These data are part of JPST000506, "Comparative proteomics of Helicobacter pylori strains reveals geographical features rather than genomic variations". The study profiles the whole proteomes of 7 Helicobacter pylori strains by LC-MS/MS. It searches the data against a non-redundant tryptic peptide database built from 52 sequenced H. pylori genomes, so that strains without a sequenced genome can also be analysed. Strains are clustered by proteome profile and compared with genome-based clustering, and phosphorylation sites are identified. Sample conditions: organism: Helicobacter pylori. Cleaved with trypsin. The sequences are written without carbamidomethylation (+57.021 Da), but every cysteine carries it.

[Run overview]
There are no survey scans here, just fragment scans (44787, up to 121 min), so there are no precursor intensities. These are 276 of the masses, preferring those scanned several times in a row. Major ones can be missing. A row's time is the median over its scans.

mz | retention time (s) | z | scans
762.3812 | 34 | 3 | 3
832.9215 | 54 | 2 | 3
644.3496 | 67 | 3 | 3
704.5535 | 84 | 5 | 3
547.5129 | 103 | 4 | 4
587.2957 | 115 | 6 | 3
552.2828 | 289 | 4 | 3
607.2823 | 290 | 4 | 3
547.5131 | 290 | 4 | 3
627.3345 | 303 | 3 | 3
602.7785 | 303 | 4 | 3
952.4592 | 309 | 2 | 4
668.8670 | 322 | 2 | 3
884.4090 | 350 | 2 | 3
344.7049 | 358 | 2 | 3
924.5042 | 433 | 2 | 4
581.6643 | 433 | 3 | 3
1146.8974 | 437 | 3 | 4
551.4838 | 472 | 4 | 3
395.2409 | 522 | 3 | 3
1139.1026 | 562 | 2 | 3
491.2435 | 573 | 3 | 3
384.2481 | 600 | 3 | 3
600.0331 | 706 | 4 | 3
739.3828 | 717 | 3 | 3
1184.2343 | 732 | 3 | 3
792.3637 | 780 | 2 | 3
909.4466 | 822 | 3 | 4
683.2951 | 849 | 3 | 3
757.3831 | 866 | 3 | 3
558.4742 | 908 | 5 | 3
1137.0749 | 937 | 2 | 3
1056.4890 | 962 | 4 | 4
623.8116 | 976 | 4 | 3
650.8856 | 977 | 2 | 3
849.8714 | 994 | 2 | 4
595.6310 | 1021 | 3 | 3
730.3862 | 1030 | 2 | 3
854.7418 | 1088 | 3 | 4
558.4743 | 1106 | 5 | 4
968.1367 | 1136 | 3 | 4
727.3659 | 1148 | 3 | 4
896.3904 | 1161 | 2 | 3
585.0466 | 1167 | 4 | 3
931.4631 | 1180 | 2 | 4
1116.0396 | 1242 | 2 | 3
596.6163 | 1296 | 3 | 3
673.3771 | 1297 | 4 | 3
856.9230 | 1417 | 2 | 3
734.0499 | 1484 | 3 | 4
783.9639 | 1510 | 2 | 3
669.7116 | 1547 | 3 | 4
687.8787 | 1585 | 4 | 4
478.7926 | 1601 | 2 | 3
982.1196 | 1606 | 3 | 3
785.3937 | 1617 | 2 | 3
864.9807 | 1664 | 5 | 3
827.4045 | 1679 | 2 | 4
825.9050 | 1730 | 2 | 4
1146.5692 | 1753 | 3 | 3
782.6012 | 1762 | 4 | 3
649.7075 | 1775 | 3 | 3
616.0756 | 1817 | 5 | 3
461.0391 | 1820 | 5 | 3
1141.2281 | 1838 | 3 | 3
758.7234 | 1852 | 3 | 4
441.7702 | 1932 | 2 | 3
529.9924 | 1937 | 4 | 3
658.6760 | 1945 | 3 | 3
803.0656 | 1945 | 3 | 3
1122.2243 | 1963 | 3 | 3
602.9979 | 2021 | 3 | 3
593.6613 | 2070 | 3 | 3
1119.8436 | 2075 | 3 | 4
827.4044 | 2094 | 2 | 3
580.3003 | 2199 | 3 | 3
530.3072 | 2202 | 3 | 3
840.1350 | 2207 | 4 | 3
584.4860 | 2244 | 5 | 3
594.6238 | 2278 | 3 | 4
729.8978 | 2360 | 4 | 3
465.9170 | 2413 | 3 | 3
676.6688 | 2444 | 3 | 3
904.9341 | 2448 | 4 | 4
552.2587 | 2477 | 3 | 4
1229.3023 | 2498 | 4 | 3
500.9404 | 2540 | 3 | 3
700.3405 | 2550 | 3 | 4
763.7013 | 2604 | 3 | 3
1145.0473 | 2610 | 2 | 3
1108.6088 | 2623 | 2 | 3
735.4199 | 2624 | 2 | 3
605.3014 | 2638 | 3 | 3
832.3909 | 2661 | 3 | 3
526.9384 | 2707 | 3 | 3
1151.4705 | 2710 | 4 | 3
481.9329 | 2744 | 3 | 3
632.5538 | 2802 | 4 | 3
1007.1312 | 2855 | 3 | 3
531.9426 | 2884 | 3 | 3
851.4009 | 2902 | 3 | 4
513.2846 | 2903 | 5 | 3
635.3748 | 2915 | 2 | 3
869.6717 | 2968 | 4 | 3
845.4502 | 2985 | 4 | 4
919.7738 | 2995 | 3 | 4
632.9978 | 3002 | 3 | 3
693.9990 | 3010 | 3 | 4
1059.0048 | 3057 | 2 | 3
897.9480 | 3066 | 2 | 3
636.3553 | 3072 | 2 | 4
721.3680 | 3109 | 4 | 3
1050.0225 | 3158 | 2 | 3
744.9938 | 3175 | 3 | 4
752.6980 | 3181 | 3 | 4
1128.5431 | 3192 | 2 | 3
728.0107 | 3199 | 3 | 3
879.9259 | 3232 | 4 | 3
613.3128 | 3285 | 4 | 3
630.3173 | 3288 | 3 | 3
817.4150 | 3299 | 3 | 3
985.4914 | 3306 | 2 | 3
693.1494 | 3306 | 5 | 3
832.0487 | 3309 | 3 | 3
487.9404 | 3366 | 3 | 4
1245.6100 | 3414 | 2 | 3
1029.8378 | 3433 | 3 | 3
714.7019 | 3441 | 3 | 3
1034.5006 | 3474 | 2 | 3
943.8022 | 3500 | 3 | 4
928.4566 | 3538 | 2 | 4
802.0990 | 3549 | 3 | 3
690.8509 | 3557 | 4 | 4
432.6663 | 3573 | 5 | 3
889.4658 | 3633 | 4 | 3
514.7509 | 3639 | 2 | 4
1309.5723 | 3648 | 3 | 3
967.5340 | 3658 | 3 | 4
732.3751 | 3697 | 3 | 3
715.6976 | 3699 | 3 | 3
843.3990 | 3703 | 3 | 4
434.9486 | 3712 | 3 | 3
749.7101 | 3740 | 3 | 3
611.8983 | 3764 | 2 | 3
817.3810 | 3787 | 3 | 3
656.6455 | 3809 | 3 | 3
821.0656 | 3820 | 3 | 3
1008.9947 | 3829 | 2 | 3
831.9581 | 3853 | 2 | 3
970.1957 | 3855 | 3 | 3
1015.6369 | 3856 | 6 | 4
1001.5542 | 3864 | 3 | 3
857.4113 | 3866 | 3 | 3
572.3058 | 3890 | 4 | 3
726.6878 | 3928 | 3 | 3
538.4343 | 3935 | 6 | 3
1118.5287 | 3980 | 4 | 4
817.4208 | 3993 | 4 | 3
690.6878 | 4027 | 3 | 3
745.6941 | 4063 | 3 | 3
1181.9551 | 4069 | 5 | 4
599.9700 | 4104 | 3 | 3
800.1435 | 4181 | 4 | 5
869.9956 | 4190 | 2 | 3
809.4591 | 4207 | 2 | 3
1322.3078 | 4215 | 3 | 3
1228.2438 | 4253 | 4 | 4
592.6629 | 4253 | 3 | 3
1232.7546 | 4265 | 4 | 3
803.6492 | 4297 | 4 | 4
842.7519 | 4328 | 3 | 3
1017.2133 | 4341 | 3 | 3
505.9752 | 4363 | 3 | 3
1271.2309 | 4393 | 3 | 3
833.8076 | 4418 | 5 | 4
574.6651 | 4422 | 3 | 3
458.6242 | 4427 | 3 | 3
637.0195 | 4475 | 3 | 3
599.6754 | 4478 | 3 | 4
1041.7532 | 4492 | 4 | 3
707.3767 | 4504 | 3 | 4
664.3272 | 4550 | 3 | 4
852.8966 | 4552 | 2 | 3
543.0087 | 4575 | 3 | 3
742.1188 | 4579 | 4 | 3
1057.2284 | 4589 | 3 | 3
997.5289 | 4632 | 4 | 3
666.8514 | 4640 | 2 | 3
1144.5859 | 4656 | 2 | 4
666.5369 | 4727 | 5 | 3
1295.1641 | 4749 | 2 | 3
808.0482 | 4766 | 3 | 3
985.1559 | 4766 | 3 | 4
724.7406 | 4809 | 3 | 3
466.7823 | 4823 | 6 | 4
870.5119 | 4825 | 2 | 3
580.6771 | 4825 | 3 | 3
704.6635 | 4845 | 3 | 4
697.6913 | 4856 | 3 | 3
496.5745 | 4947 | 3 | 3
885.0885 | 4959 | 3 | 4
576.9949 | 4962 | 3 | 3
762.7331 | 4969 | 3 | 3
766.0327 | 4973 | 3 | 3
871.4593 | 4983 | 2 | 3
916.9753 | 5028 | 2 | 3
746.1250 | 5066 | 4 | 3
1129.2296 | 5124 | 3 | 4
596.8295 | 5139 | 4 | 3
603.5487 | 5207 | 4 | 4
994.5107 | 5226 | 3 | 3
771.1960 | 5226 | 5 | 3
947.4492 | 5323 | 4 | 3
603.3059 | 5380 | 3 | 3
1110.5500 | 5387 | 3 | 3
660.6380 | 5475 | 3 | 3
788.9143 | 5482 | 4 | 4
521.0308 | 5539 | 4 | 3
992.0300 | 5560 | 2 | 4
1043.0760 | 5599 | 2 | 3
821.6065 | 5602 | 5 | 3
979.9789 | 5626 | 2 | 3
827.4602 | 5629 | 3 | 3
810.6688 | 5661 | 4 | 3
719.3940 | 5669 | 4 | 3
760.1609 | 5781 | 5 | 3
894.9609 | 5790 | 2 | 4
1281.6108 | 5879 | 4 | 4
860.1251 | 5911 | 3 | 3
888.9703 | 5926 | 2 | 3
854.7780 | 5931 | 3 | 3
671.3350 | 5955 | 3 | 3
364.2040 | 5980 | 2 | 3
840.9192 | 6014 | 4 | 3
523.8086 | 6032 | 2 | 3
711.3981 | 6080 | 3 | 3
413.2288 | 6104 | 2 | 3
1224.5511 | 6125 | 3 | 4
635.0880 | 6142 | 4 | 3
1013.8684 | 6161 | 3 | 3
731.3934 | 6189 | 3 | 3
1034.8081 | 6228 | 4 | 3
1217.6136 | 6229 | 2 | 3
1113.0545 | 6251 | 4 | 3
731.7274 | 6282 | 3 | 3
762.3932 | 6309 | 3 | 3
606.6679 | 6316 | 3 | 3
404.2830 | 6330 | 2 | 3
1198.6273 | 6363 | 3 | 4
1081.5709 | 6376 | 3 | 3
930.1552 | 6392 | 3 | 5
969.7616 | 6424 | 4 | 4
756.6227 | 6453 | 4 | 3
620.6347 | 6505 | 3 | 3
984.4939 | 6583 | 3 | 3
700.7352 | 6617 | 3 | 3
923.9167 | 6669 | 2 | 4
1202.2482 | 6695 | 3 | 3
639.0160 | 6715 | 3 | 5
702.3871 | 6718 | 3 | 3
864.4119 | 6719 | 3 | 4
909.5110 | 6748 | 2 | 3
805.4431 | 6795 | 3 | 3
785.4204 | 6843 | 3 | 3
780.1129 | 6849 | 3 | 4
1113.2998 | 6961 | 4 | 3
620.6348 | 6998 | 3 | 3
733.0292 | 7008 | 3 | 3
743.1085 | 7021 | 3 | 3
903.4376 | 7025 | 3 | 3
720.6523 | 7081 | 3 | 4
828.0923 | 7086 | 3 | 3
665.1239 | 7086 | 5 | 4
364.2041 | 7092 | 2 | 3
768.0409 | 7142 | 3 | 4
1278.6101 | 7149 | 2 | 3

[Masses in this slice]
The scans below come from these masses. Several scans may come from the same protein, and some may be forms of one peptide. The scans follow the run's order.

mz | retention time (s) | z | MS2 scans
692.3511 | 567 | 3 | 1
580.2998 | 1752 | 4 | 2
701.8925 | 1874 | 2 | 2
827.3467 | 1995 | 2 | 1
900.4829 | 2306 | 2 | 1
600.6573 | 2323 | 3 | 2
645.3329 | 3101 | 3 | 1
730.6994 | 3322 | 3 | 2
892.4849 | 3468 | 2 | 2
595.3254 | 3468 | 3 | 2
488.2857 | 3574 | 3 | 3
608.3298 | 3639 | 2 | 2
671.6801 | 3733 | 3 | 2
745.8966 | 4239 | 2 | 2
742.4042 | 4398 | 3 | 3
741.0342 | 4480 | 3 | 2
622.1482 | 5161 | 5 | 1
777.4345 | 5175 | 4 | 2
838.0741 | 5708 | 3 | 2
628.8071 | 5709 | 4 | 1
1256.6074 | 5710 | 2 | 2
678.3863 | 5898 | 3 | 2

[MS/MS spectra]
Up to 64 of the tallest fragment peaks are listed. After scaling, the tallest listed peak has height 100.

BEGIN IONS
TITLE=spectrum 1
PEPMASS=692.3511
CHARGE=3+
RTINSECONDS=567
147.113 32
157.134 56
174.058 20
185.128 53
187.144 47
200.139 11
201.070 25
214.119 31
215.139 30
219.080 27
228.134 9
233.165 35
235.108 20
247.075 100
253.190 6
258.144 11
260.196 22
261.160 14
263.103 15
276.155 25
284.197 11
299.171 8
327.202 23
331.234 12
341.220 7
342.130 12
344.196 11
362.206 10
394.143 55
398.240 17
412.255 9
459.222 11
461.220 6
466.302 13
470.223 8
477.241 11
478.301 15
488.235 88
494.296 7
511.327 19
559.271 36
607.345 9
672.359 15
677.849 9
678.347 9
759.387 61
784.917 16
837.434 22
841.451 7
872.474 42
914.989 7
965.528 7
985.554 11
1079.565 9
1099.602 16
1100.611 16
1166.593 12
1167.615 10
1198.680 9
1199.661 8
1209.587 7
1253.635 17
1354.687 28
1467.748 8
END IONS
Top hit: MDFITITSSNKTEEFALK 99%
Source protein: Polyribonucleotide nucleotidyltransferase (pnp, A0AAE7P5S8)
Peaks accounted for:
* 247.075 = b2
* 394.143 = b3
* 147.113 = y1
* 1354.687 = y12
* 219.080 = a2
* 837.434 = y7
* 260.196 = y2
* 1253.635 = y11
* 784.917 = y14(2+)
* 478.301 = y4
* 1166.593 = y10
* 331.234 = y3
* 344.196 = NKT internal
* 362.206 = FIT internal
* 678.347 = y12(2+) M+1
* 607.345 = y5
* 1079.565 = y9
* 677.849 = y12(2+)
* 965.528 = y8
* 914.989 = y16(2+)
* 841.451 = y15(2+)
Another precursor seems to contribute: AIVNLISLAPDEK, charge 2, m/z 691.90; its peaks: b2 185.128, y2 276.155, b3 284.197, b4 398.240, y4 488.235, b5 511.327, y5 559.271, y6 672.359, y7 759.387, y8 872.474, y9 985.554, y10 1099.602

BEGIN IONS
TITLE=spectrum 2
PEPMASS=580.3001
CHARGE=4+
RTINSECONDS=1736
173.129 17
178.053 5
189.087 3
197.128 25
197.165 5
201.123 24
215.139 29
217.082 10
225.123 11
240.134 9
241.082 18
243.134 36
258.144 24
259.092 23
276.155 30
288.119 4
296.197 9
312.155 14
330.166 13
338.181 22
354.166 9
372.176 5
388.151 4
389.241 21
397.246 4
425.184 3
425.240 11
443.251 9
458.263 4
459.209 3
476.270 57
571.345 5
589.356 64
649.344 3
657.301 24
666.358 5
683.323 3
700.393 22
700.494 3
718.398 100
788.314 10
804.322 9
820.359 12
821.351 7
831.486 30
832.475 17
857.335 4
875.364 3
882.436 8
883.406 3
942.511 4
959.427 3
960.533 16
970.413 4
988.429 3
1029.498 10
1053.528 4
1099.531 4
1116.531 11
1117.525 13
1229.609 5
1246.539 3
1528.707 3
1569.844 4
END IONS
Top hit: KISEAHSEFSLEEIELSLEK 99%
Source protein: Polyribonucleotide nucleotidyltransferase (pnp, A0AAE7P5S8)
Peaks accounted for:
* 718.398 = y6
* 589.356 = y5
* 476.270 = y4
* 243.134 = LE internal
* 831.486 = y7
* 276.155 = y2
* 215.139 = LE-CO internal
* 201.123 = IS internal
* 258.144 = y2-H2O
* 259.092 = EE internal
* 700.393 = y6-H2O
* 389.241 = y3
* 241.082 = EE-H2O internal
* 173.129 = IS-CO internal
* 960.533 = y8
* 312.155 = ISE-H2O internal
* 330.166 = ISE internal
* 1117.525 = b10 M+1
* 1116.531 = b10
* 225.123 = LE-H2O internal
* 217.082 = SE internal
* 1029.498 = b9
* 354.166 = LEE-H2O internal
* 443.251 = IELS internal
* 882.436 = b8
* 372.176 = LEE internal
* 666.358 = b6
* 1229.609 = b11
* 571.345 = y5-H2O
* 942.511 = y8-H2O
* 458.263 = b4
* 288.119 = SEA internal
* 459.209 = SLEE internal
* 189.087 = SE-CO internal

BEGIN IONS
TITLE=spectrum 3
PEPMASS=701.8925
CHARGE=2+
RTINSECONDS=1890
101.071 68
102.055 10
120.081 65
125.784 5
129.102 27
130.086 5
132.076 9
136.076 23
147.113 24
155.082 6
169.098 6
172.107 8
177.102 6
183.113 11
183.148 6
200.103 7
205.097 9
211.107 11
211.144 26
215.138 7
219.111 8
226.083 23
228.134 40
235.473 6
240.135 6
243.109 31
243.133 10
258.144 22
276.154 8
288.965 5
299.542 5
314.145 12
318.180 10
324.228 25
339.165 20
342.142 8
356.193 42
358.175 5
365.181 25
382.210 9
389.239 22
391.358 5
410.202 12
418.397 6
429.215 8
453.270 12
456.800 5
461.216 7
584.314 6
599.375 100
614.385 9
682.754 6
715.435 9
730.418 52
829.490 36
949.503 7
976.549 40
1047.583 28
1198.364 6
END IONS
Top hit: LNQAFVMPLLEK 99%
Source protein: a variant or close relative of Glutamate--tRNA ligase 1 (gltX1, P96551)
Peaks accounted for:
* 599.375 = y5
* 101.071 = Imm-Q
* 120.081 = Imm-F
* 730.418 = y6
* 356.193 = b3
* 976.549 = y8
* 228.134 = b2
* 829.490 = y7
* 243.109 = NQ internal
* 1047.583 = y9
* 129.102 = y1-H2O
* 211.144 = PL internal
* 324.228 = PLL internal
* 147.113 = y1
* 389.239 = y3
* 258.144 = y2-H2O
* 339.165 = b3-NH3
* 410.202 = b4-NH3
* 314.145 = NQA internal
* 453.270 = PLLE internal
* 211.107 = b2-NH3
* 102.055 = Imm-E
* 243.133 = LE internal
* 318.180 = AFV internal
* 276.154 = y2
* 172.107 = QA-CO internal
* 219.111 = AF internal
* 200.103 = QA internal
* 215.138 = LE-CO internal
* 461.216 = NQAF internal
* 183.148 = PL-CO internal
* 130.086 = y1-NH3

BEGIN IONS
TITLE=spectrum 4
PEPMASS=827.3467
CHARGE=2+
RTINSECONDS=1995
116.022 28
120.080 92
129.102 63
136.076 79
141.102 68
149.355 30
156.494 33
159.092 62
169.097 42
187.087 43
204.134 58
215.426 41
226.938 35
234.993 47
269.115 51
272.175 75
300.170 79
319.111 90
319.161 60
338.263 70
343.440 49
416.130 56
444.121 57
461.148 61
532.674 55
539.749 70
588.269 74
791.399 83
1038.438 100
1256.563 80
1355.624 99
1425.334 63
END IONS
Top hit: not identified

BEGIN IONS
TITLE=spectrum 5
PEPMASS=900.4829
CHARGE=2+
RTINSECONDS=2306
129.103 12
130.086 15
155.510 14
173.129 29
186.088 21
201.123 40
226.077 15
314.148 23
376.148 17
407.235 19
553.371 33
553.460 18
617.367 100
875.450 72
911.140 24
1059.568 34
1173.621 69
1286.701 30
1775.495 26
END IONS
Top hit: SLGQQLNALEEPLM(+15.99)LK 90%
Source protein: a variant or close relative of Polyribonucleotide nucleotidyltransferase (pnp, A0AAE7P5S8)
Peaks accounted for:
* 617.367 = y5
* 875.450 = y7
* 1173.621 = y10
* 201.123 = b2
* 1059.568 = y9
* 553.371 = y5-CH4SO
* 1286.701 = y11
* 173.129 = a2
* 314.148 = GQQ internal
* 186.088 = GQ internal
* 407.235 = y3
* 130.086 = y1-NH3
* 129.103 = y1-H2O

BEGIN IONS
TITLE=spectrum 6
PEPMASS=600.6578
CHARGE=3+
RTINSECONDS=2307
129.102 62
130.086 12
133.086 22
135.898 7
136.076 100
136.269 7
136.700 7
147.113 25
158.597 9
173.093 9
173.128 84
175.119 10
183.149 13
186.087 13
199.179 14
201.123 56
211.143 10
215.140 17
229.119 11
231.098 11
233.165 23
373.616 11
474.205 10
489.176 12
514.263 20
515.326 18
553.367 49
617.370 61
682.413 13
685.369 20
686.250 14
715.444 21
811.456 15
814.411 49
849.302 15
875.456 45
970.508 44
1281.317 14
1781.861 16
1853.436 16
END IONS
Same neutral mass as scan 5, at another charge and at about the same time. Shared peaks include that scan's b2, y5 and y7.
Top hit: SLGQQLNALEEPLM(+15.99)LK 90%
Source protein: a variant or close relative of Polyribonucleotide nucleotidyltransferase (pnp, A0AAE7P5S8)
Peaks accounted for:
* 173.128 = a2
* 129.102 = y1-H2O
* 617.370 = y5
* 201.123 = b2
* 875.456 = y7
* 147.113 = y1
* 514.263 = b5
* 811.456 = y7-CH4SO
* 682.413 = y6-CH4SO
* 130.086 = y1-NH3

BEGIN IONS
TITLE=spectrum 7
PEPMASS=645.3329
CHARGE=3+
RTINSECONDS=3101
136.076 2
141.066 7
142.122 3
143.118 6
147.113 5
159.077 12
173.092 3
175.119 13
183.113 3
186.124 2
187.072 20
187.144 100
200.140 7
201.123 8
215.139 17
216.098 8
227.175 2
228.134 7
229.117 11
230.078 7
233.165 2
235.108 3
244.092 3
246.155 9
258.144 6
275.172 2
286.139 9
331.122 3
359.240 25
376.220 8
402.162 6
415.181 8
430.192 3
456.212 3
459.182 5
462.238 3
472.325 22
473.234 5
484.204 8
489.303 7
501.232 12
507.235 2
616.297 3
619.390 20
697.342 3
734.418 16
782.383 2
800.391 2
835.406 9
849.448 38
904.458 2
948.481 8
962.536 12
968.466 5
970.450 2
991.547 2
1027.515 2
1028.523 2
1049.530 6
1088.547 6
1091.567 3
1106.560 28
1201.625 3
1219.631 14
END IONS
Top hit: GEVKVN(+0.98)TNELDDFIIAR 55%; or GEVKVNTN(+0.98)ELDDFIIAR 30%
Source protein: Glutamate--tRNA ligase 1 (gltX1, P96551)
Fragments explained for the leading candidate:
* 849.448 = y7
* 359.240 = y3
* 472.325 = y4
* 187.072 = b2
* 619.390 = y5
* 734.418 = y6
* 175.119 = y1
* 159.077 = a2
* 962.536 = y8
* 246.155 = y2
* 286.139 = b3
* 258.144 = a3
* 331.122 = N(+0.98)TN internal
* 430.192 = VN(+0.98)TN internal
* 1091.567 = y9

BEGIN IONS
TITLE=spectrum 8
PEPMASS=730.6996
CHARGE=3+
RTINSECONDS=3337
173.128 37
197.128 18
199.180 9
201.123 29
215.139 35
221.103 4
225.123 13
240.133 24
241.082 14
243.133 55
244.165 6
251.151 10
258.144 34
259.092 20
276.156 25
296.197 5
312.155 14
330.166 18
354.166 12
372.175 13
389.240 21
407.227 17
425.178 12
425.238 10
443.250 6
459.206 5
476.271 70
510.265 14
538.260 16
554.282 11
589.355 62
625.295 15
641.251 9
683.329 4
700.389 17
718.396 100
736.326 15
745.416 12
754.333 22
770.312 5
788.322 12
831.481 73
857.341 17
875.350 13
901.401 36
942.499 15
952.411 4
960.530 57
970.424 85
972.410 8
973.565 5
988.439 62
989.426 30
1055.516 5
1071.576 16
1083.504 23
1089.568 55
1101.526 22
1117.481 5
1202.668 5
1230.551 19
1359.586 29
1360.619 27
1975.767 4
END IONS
Relative to scan 2, this peptide measures about 128.09 Da lighter. Shared peaks include that scan's y2, y3, y4, y5, y6, y7 and y8. Moved by the same mass: that scan's b4 to 330.166 (b3 here), b6 to 538.260 (b5 here), b8 to 754.333 (b7 here), b9 to 901.401 (b8 here), b10 to 988.439 (b9 here).
Top hit: ISEAHSEFSLEEIELSLEK 99%
Source protein: Polyribonucleotide nucleotidyltransferase (pnp, A0AAE7P5S8)
Peaks accounted for:
* 718.396 = y6
* 970.424 = b9-H2O
* 831.481 = y7
* 476.271 = y4
* 988.439 = b9
* 589.355 = y5
* 960.530 = y8
* 243.133 = LE internal
* 1089.568 = y9
* 173.128 = a2
* 901.401 = b8
* 215.139 = LE-CO internal
* 258.144 = y2-H2O
* 201.123 = b2
* 1359.586 = b12
* 276.156 = y2
* 1083.504 = b10-H2O
* 754.333 = b7
* 1101.526 = b10
* 389.240 = y3
* 259.092 = EE internal
* 1230.551 = b11
* 330.166 = b3
* 700.389 = y6-H2O
* 1071.576 = y9-H2O
* 538.260 = b5
* 625.295 = b6
* 736.326 = b7-H2O
* 942.499 = y8-H2O
* 510.265 = a5
* 312.155 = b3-H2O
* 241.082 = EE-H2O internal
* 225.123 = LE-H2O internal
* 372.175 = LEE internal
* 354.166 = LEE-H2O internal
* 425.178 = SEAH internal
* 443.250 = IELS internal
* 459.206 = SLEE internal
* 1202.668 = y10

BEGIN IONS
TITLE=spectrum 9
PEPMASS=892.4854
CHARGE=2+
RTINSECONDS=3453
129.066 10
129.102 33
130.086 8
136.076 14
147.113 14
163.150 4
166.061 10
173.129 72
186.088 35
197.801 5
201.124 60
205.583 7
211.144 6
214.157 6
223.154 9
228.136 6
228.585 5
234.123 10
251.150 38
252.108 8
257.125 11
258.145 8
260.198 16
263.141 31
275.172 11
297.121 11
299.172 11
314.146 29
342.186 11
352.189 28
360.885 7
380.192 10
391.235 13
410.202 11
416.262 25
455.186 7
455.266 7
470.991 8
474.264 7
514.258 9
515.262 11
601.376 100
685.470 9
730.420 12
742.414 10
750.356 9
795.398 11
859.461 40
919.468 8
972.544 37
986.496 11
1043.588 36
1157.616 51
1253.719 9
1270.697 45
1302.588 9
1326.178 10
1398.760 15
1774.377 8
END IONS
Relative to scan 5, this peptide measures about 15.99 Da lighter. Shared peaks include scan 5's b2. Moved by the same mass: that scan's y3 to 391.235, y5 to 601.376, y7 to 859.461, y9 to 1043.588, y10 to 1157.616.
Top hit: SLGQQLNALEEPLMLK 99%
Source protein: a variant or close relative of Polyribonucleotide nucleotidyltransferase (pnp, A0AAE7P5S8)
Peaks accounted for:
* 601.376 = y5
* 173.129 = a2
* 201.124 = b2
* 1157.616 = y10
* 1270.697 = y11
* 859.461 = y7
* 972.544 = y8
* 1043.588 = y9
* 186.088 = GQ internal
* 129.102 = y1-H2O
* 314.146 = GQQ internal
* 260.198 = y2
* 1398.760 = y12
* 147.113 = y1
* 391.235 = y3
* 730.420 = y6
* 795.398 = b8-NH3
* 299.172 = LGQ internal
* 342.186 = PLM internal
* 257.125 = QQ internal
* 514.258 = b5
* 258.145 = b3
* 130.086 = y1-NH3
* 455.266 = PLML internal
* 228.136 = LN internal
* 211.144 = PL internal

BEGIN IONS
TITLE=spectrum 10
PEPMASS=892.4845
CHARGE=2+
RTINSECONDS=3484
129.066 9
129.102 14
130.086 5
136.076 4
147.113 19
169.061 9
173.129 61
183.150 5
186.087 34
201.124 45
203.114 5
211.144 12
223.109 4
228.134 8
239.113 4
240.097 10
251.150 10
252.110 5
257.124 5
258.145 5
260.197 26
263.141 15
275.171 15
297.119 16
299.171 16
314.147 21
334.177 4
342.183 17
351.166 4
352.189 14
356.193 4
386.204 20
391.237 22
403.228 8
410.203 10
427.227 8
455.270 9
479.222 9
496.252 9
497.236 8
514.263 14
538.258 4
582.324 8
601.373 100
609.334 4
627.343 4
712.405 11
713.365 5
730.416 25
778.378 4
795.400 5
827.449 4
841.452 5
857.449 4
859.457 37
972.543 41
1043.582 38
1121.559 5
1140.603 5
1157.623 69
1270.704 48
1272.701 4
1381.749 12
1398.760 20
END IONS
Same precursor as scan 9. Recurring here: scan 9's y5, y6, y7, y8, y9, y10, y11 and y12.
Top hit: SLGQQLNALEEPLMLK 99%
Source protein: a variant or close relative of Polyribonucleotide nucleotidyltransferase (pnp, A0AAE7P5S8)
Peaks accounted for:
* 601.373 = y5
* 1157.623 = y10
* 173.129 = a2
* 1270.704 = y11
* 201.124 = b2
* 972.543 = y8
* 1043.582 = y9
* 859.457 = y7
* 186.087 = GQ internal
* 260.197 = y2
* 730.416 = y6
* 391.237 = y3
* 314.147 = GQQ internal
* 386.204 = b4
* 1398.760 = y12
* 147.113 = y1
* 342.183 = PLM internal
* 299.171 = LGQ internal
* 514.263 = b5
* 129.102 = y1-H2O
* 1381.749 = y12-NH3
* 211.144 = PL internal
* 712.405 = y6-H2O
* 455.270 = PLML internal
* 496.252 = b5-H2O
* 228.134 = LN internal
* 497.236 = b5-NH3
* 427.227 = LGQQ internal
* 258.145 = b3
* 183.150 = PL-CO internal
* 130.086 = y1-NH3
* 1140.603 = y10-NH3
* 257.124 = QQ internal
* 795.400 = b8-NH3
* 841.452 = y7-H2O
* 609.334 = b6-H2O
* 627.343 = b6
* 356.193 = QLN internal

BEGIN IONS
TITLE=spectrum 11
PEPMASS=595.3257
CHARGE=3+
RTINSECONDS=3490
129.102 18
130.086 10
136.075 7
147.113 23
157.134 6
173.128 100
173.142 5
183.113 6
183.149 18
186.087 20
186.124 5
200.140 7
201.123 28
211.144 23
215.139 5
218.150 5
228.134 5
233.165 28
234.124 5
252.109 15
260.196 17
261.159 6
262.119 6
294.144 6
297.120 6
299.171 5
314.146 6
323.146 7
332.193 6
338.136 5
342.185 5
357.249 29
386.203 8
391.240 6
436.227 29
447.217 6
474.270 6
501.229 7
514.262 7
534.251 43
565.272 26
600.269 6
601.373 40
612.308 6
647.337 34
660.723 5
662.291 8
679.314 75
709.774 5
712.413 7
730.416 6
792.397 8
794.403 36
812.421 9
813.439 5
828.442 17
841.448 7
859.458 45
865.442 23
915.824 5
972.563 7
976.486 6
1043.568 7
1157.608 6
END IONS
The same neutral mass as scan 10, in a different charge state and at about the same time. Shared peaks include that scan's b5, y1, y2, y3, y5, y6, y7 and y9.
Top hit: SLGQQLNALEEPLMLK 99%
Source protein: a variant or close relative of Polyribonucleotide nucleotidyltransferase (pnp, A0AAE7P5S8)
Peaks accounted for:
* 173.128 = a2
* 859.458 = y7
* 601.373 = y5
* 201.123 = b2
* 147.113 = y1
* 129.102 = y1-H2O
* 260.196 = y2
* 130.086 = y1-NH3
* 812.421 = b8
* 386.203 = b4
* 514.262 = b5
* 1043.568 = y9
* 841.448 = y7-H2O
* 314.146 = GQQ internal
* 391.240 = y3
* 730.416 = y6
* 183.113 = b2-H2O
* 299.171 = LGQ internal
* 342.185 = PLM internal

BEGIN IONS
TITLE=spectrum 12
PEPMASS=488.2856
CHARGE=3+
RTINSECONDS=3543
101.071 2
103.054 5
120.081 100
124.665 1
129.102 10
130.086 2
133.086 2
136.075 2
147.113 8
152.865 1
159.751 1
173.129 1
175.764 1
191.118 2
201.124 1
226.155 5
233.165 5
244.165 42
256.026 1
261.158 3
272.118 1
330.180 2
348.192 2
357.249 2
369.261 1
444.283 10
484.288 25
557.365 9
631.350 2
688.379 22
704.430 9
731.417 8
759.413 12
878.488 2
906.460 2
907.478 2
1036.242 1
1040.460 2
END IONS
Top hit: RIVDFGAFLSLPK 99%
Source protein: Polyribonucleotide nucleotidyltransferase (pnp, A0AAE7P5S8)
Peaks accounted for:
* 120.081 = Imm-F
* 244.165 = y2
* 484.288 = b4
* 688.379 = b6
* 759.413 = b7
* 444.283 = y4
* 129.102 = y1-H2O
* 704.430 = y6
* 557.365 = y5
* 147.113 = y1
* 731.417 = a7
* 233.165 = FL-CO internal
* 226.155 = y2-H2O
* 261.158 = FL internal
* 357.249 = y3
* 130.086 = y1-NH3
* 330.180 = FLS-H2O internal
* 631.350 = b5
* 348.192 = FLS internal
* 369.261 = b3
* 173.129 = LS-CO internal
* 201.124 = LS internal

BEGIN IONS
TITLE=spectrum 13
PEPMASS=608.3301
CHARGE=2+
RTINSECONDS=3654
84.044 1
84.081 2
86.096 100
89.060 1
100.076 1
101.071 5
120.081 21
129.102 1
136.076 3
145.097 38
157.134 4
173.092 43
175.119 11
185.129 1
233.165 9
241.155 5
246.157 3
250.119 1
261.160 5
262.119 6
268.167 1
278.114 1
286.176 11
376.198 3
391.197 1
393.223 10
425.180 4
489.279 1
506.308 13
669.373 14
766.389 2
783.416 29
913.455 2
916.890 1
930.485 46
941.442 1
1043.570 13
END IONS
Top hit: TAIFNYLFAR 99%
Source protein: Glutamate--tRNA ligase 1 (gltX1, P96551)
Peaks accounted for:
* 86.096 = Imm-L/I
* 930.485 = y7
* 173.092 = b2
* 145.097 = a2
* 783.416 = y6
* 120.081 = Imm-F
* 669.373 = y5
* 506.308 = y4
* 1043.570 = y8
* 286.176 = b3
* 175.119 = y1
* 393.223 = y3
* 233.165 = IF-CO internal
* 262.119 = FN internal
* 261.160 = IF internal
* 157.134 = AI-CO internal
* 425.180 = FNY internal
* 376.198 = y3-NH3
* 136.076 = Imm-Y
* 246.157 = y2
* 913.455 = y7-NH3
* 766.389 = y6-NH3
* 391.197 = NYL internal
* 489.279 = y4-NH3
* 250.119 = NY-CO internal
* 185.129 = AI internal
* 268.167 = b3-H2O
* 278.114 = NY internal

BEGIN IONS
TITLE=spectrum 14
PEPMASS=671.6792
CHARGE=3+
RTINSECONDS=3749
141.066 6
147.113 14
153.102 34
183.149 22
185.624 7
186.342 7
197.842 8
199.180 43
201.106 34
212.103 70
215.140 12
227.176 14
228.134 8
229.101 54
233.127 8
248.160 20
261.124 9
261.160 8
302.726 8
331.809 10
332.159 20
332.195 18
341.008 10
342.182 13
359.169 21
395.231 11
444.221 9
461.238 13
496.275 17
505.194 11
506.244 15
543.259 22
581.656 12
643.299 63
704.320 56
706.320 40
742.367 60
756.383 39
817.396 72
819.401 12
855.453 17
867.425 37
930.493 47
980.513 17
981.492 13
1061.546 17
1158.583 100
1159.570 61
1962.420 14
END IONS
Top hit: IPNFFHVPMILNEEGQK 99%
Source protein: Glutamate--tRNA ligase 1 (gltX1, P96551)
Peaks accounted for:
* 1158.583 = y10
* 817.396 = y7
* 643.299 = PNFFH internal
* 742.367 = PNFFHV internal
* 704.320 = y6
* 930.493 = y8
* 756.383 = b6
* 183.149 = a2
* 359.169 = PNF internal
* 332.195 = y3
* 1061.546 = y9
* 855.453 = b7
* 506.244 = PNFF internal
* 147.113 = y1
* 342.182 = PMI internal
* 461.238 = y4
Another precursor seems to contribute: LLPNPYAYVLNQETFTK, charge 3, m/z 671.02; its peaks: b2 227.176, y2 248.160, y3 395.231, y4 496.275, y7 867.425, y8 980.513

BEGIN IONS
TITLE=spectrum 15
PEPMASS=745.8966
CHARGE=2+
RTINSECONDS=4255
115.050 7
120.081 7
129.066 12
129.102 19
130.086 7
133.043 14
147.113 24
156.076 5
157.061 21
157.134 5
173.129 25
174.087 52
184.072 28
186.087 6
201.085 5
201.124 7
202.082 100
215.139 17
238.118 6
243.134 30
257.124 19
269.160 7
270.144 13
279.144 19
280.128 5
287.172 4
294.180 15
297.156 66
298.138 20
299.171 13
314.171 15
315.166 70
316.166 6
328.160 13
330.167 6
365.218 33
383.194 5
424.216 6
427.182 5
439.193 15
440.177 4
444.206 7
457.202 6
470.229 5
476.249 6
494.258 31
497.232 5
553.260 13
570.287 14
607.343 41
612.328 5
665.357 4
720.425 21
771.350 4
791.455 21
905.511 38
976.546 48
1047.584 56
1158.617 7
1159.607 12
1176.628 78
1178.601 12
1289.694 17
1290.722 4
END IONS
Top hit: NSIEAANAIIEAFK 99%
Source protein: Glutamate--tRNA ligase 1 (gltX1, P96551)
Peaks accounted for:
* 202.082 = b2
* 1176.628 = y11
* 315.166 = b3
* 297.156 = b3-H2O
* 1047.584 = y10
* 174.087 = a2
* 976.546 = y9
* 607.343 = y5
* 905.511 = y8
* 365.218 = y3
* 494.258 = y4
* 243.134 = IE internal
* 184.072 = b2-H2O
* 173.129 = SI-CO internal
* 147.113 = y1
* 720.425 = y6
* 791.455 = y7
* 298.138 = b3-NH3
* 129.102 = y1-H2O
* 257.124 = AAN internal
* 1289.694 = y12
* 215.139 = IE-CO internal
* 314.171 = IEA internal
* 294.180 = y2
* 299.171 = NAI internal
* 328.160 = AANA internal
* 1159.607 = y11-NH3
* 444.206 = b4
* 120.081 = Imm-F
* 201.124 = SI internal
* 1158.617 = y11-H2O
* 130.086 = y1-NH3
* 186.087 = AN internal
* 330.167 = SIE internal
* 476.249 = y4-H2O
* 427.182 = b4-NH3
* 201.085 = EA internal
* 497.232 = b5-H2O
* 287.172 = a3
* 771.350 = b8

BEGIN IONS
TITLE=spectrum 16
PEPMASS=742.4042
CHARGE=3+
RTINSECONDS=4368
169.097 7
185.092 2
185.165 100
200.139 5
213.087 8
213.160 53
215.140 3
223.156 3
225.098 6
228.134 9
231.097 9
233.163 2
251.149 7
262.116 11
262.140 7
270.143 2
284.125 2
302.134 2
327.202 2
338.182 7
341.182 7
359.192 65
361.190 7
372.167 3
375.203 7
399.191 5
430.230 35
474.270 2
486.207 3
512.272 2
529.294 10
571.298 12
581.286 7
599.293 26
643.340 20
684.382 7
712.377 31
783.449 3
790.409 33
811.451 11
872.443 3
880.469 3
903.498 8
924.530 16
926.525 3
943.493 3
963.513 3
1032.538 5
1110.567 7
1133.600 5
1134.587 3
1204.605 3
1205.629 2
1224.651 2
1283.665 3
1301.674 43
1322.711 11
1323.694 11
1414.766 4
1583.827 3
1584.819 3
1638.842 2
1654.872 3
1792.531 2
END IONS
Top hit: IVINFSHLPATEIFNVAPDK 99%
Source protein: a variant or close relative of Polyribonucleotide nucleotidyltransferase (pnp, A0AAE7P5S8)
Peaks accounted for:
* 185.165 = a2
* 359.192 = y3
* 213.160 = b2
* 1301.674 = y12
* 430.230 = y4
* 790.409 = y7
* 643.340 = y6
* 924.530 = b8
* 1322.711 = b12
* 262.116 = NF internal
* 811.451 = b7
* 529.294 = y5
* 231.097 = TE internal
* 228.134 = IN internal
* 903.498 = y8
* 213.087 = PD internal
* 375.203 = INF internal
* 338.182 = SHL internal
* 361.190 = FNV internal
* 169.097 = PA internal
* 251.149 = HL internal
* 341.182 = y3-H2O
* 262.140 = y2
* 225.098 = SH internal
* 1032.538 = y9
* 200.139 = IN-CO internal
* 1414.766 = y13
* 486.207 = NFSH internal
* 1283.665 = y12-H2O
* 223.156 = HL-CO internal
* 372.167 = FSH internal
* 783.449 = a7
* 1638.842 = y15
* 302.134 = ATE internal
* 270.143 = PAT internal
* 327.202 = VIN internal
* 284.125 = APD internal
* 185.092 = PD-CO internal
* 474.270 = VINF internal
* 512.272 = y5-NH3

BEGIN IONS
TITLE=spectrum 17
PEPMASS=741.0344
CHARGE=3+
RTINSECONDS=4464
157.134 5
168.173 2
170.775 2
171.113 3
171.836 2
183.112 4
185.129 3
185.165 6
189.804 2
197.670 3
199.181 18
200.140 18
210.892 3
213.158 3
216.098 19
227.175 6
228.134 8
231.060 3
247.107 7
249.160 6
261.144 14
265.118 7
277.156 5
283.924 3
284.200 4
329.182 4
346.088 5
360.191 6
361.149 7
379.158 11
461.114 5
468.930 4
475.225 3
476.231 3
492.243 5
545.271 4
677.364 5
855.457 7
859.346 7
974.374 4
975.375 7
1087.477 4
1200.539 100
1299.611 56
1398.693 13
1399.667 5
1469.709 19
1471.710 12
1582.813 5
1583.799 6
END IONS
Top hit: LLDRIEDDDDVVALYTNIE 99%
Source protein: Probable transcriptional regulatory protein jhp_0149 (jhp_0149, Q9ZMR9) (or a close relative)
Peaks accounted for:
* 1200.539 = b10
* 1299.611 = b11
* 1469.709 = b13
* 216.098 = TN internal
* 199.181 = a2
* 200.140 = NI-CO internal
* 261.144 = y2
* 1398.693 = b12
* 379.158 = YTN internal
* 228.134 = NI internal
* 855.457 = b7
* 361.149 = YTN-H2O internal
* 265.118 = YT internal
* 247.107 = YT-H2O internal
* 227.175 = b2
* 249.160 = LY-CO internal
* 492.243 = LYTN internal
* 1582.813 = b14
* 157.134 = AL-CO internal
* 277.156 = LY internal
* 346.088 = DDD internal
* 461.114 = DDDD internal
* 329.182 = TNI internal
* 476.231 = y4
* 171.113 = VA internal
* 185.129 = AL internal
* 231.060 = DD internal

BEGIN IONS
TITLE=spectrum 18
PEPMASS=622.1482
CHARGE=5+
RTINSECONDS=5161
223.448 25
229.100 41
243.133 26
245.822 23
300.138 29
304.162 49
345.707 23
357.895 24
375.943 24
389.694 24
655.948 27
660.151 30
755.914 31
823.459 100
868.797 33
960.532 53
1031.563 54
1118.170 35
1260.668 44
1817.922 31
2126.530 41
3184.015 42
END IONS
Top hit: RALEEVRPILIESDLLPMAHSSILFTR 60%
Source protein: Polyribonucleotide nucleotidyltransferase (pnp, A0AAE7P5S8), if the peptide is right
Peaks accounted for:
* 823.459 = y7
* 1031.563 = y9
* 960.532 = y8
* 300.138 = PMA internal

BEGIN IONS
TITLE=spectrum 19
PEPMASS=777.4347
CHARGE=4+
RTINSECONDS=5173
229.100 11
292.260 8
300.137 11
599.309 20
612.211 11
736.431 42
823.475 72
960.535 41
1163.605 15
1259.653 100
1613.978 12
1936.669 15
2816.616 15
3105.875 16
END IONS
Top hit: RALEEVRPILIESDLLPMAHSSILFTR 60%
Source protein: Polyribonucleotide nucleotidyltransferase (pnp, A0AAE7P5S8), if the peptide is right
Peaks accounted for:
* 1259.653 = y11
* 823.475 = y7
* 736.431 = y6
* 960.535 = y8
* 599.309 = b5
* 300.137 = PMA internal
* 229.100 = PM internal

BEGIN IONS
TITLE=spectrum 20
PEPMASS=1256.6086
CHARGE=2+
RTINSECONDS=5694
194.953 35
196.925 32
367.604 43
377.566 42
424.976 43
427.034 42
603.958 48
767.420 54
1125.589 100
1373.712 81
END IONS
Top hit: ETCTLYEEIFTPHQNELLFK 60%
Source protein: Polyribonucleotide nucleotidyltransferase (pnp, A0AAE7P5S8), if the peptide is right
Peaks accounted for:
* 1125.589 = y9
* 1373.712 = y11

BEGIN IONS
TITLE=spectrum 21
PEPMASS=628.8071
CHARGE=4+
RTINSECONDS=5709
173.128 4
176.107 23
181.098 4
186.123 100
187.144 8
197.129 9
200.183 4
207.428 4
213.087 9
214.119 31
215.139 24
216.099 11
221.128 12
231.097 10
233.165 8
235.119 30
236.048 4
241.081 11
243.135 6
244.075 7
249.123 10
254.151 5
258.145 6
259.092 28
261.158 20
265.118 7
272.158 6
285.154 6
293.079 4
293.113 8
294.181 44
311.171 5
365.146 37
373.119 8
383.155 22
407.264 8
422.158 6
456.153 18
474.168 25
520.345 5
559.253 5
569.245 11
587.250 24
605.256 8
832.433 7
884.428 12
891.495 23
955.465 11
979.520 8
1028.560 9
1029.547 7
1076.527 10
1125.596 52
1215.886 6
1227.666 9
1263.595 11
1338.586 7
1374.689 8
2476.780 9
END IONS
Top hit: ETCTLYEEIFTPHQNELLFK 90%
Source protein: Polyribonucleotide nucleotidyltransferase (pnp, A0AAE7P5S8)
Peaks accounted for:
* 1125.596 = y9
* 294.181 = y2
* 474.168 = b4-H2O
* 587.250 = b5-H2O
* 891.495 = y7
* 231.097 = b2
* 213.087 = b2-H2O
* 1028.560 = y8
* 605.256 = b5
* 407.264 = y3
* 373.119 = b3-H2O
* 422.158 = YEE internal
* 520.345 = y4

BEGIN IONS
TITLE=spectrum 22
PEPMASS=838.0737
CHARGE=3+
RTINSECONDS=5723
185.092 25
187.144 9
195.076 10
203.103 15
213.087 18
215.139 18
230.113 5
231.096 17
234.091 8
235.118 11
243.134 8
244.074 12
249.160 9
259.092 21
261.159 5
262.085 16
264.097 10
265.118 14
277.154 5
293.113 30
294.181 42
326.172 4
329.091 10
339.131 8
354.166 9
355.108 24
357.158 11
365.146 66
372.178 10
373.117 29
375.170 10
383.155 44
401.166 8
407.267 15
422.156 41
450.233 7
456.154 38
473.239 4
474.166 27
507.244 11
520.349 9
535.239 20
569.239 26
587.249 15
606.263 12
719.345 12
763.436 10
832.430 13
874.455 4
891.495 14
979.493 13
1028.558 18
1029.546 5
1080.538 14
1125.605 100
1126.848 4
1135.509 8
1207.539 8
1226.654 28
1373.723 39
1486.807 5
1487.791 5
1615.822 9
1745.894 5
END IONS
The same neutral mass as scan 21, in a different charge state and at about the same time. Shared peaks include that scan's b2, y2, y3, y4, y7, y8 and y9.
Top hit: ETCTLYEEIFTPHQNELLFK 99%
Source protein: Polyribonucleotide nucleotidyltransferase (pnp, A0AAE7P5S8)
Peaks accounted for:
* 1125.605 = y9
* 294.181 = y2
* 422.156 = YEE internal
* 1373.723 = y11
* 373.117 = b3-H2O
* 1226.654 = y10
* 474.166 = b4-H2O
* 535.239 = LYEE internal
* 1028.558 = y8
* 213.087 = b2-H2O
* 231.096 = b2
* 203.103 = a2
* 587.249 = b5-H2O
* 407.267 = y3
* 891.495 = y7
* 719.345 = PHQNEL internal
* 606.263 = PHQNE internal
* 357.158 = CTL-H2O internal
* 507.244 = TLYE internal
* 372.178 = EEI internal
* 375.170 = CTL internal
* 763.436 = y6
* 354.166 = EEI-H2O internal
* 520.349 = y4
* 277.154 = y2-NH3
* 1486.807 = y12

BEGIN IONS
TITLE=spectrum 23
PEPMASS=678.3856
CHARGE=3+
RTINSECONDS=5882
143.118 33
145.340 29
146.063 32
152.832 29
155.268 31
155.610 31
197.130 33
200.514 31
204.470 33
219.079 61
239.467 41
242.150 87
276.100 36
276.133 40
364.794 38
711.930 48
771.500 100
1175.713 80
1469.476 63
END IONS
Top hit: MSGIQLEVLYQALLQAKK 60%
Source protein: Polyribonucleotide nucleotidyltransferase (pnp, A0AAE7P5S8), if the peptide is right
Peaks accounted for:
* 771.500 = y7
* 1175.713 = y10
* 219.079 = b2
* 276.100 = b3

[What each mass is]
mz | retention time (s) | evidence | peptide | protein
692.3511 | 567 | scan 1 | MDFITITSSNKTEEFALK | pnp
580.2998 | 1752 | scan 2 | KISEAHSEFSLEEIELSLEK | pnp
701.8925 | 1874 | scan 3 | LNQAFVMPLLEK | a variant or close relative of gltX1
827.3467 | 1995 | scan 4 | unlabelled | -
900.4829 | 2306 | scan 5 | SLGQQLNALEEPLM(+15.99)LK | a variant or close relative of pnp
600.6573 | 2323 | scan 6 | SLGQQLNALEEPLM(+15.99)LK | a variant or close relative of pnp
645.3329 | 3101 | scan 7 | GEVKVN(+0.98)TNELDDFIIAR (uncertain) | gltX1
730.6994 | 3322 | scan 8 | ISEAHSEFSLEEIELSLEK | pnp
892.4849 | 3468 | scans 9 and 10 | SLGQQLNALEEPLMLK | a variant or close relative of pnp
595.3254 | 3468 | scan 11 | SLGQQLNALEEPLMLK | a variant or close relative of pnp
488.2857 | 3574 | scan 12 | RIVDFGAFLSLPK | pnp
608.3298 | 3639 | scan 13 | TAIFNYLFAR | gltX1
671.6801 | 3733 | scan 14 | IPNFFHVPMILNEEGQK | gltX1
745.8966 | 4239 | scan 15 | NSIEAANAIIEAFK | gltX1
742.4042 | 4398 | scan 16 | IVINFSHLPATEIFNVAPDK | a variant or close relative of pnp
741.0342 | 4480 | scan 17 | LLDRIEDDDDVVALYTNIE | jhp_0149 (or a close relative)
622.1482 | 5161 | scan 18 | RALEEVRPILIESDLLPMAHSSILFTR (uncertain) | pnp, if the peptide is right
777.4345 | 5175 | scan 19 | RALEEVRPILIESDLLPMAHSSILFTR (uncertain) | pnp, if the peptide is right
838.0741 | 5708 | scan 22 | ETCTLYEEIFTPHQNELLFK | pnp
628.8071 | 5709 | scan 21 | ETCTLYEEIFTPHQNELLFK | pnp
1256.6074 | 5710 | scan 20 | ETCTLYEEIFTPHQNELLFK (uncertain) | pnp, if the peptide is right
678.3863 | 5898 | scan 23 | MSGIQLEVLYQALLQAKK (uncertain) | pnp, if the peptide is right

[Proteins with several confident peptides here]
- Scans 1, 2, 5, 6, 8, 9, 10, 11, 12, 16, 21 and 22: 7 peptides of Polyribonucleotide nucleotidyltransferase (pnp, A0AAE7P5S8) or of its close relatives. Scans 18, 19, 20 and 23 may belong here too.
- Scans 3, 7, 13, 14 and 15: 5 peptides of Glutamate--tRNA ligase 1 (gltX1, P96551) or of its close relatives.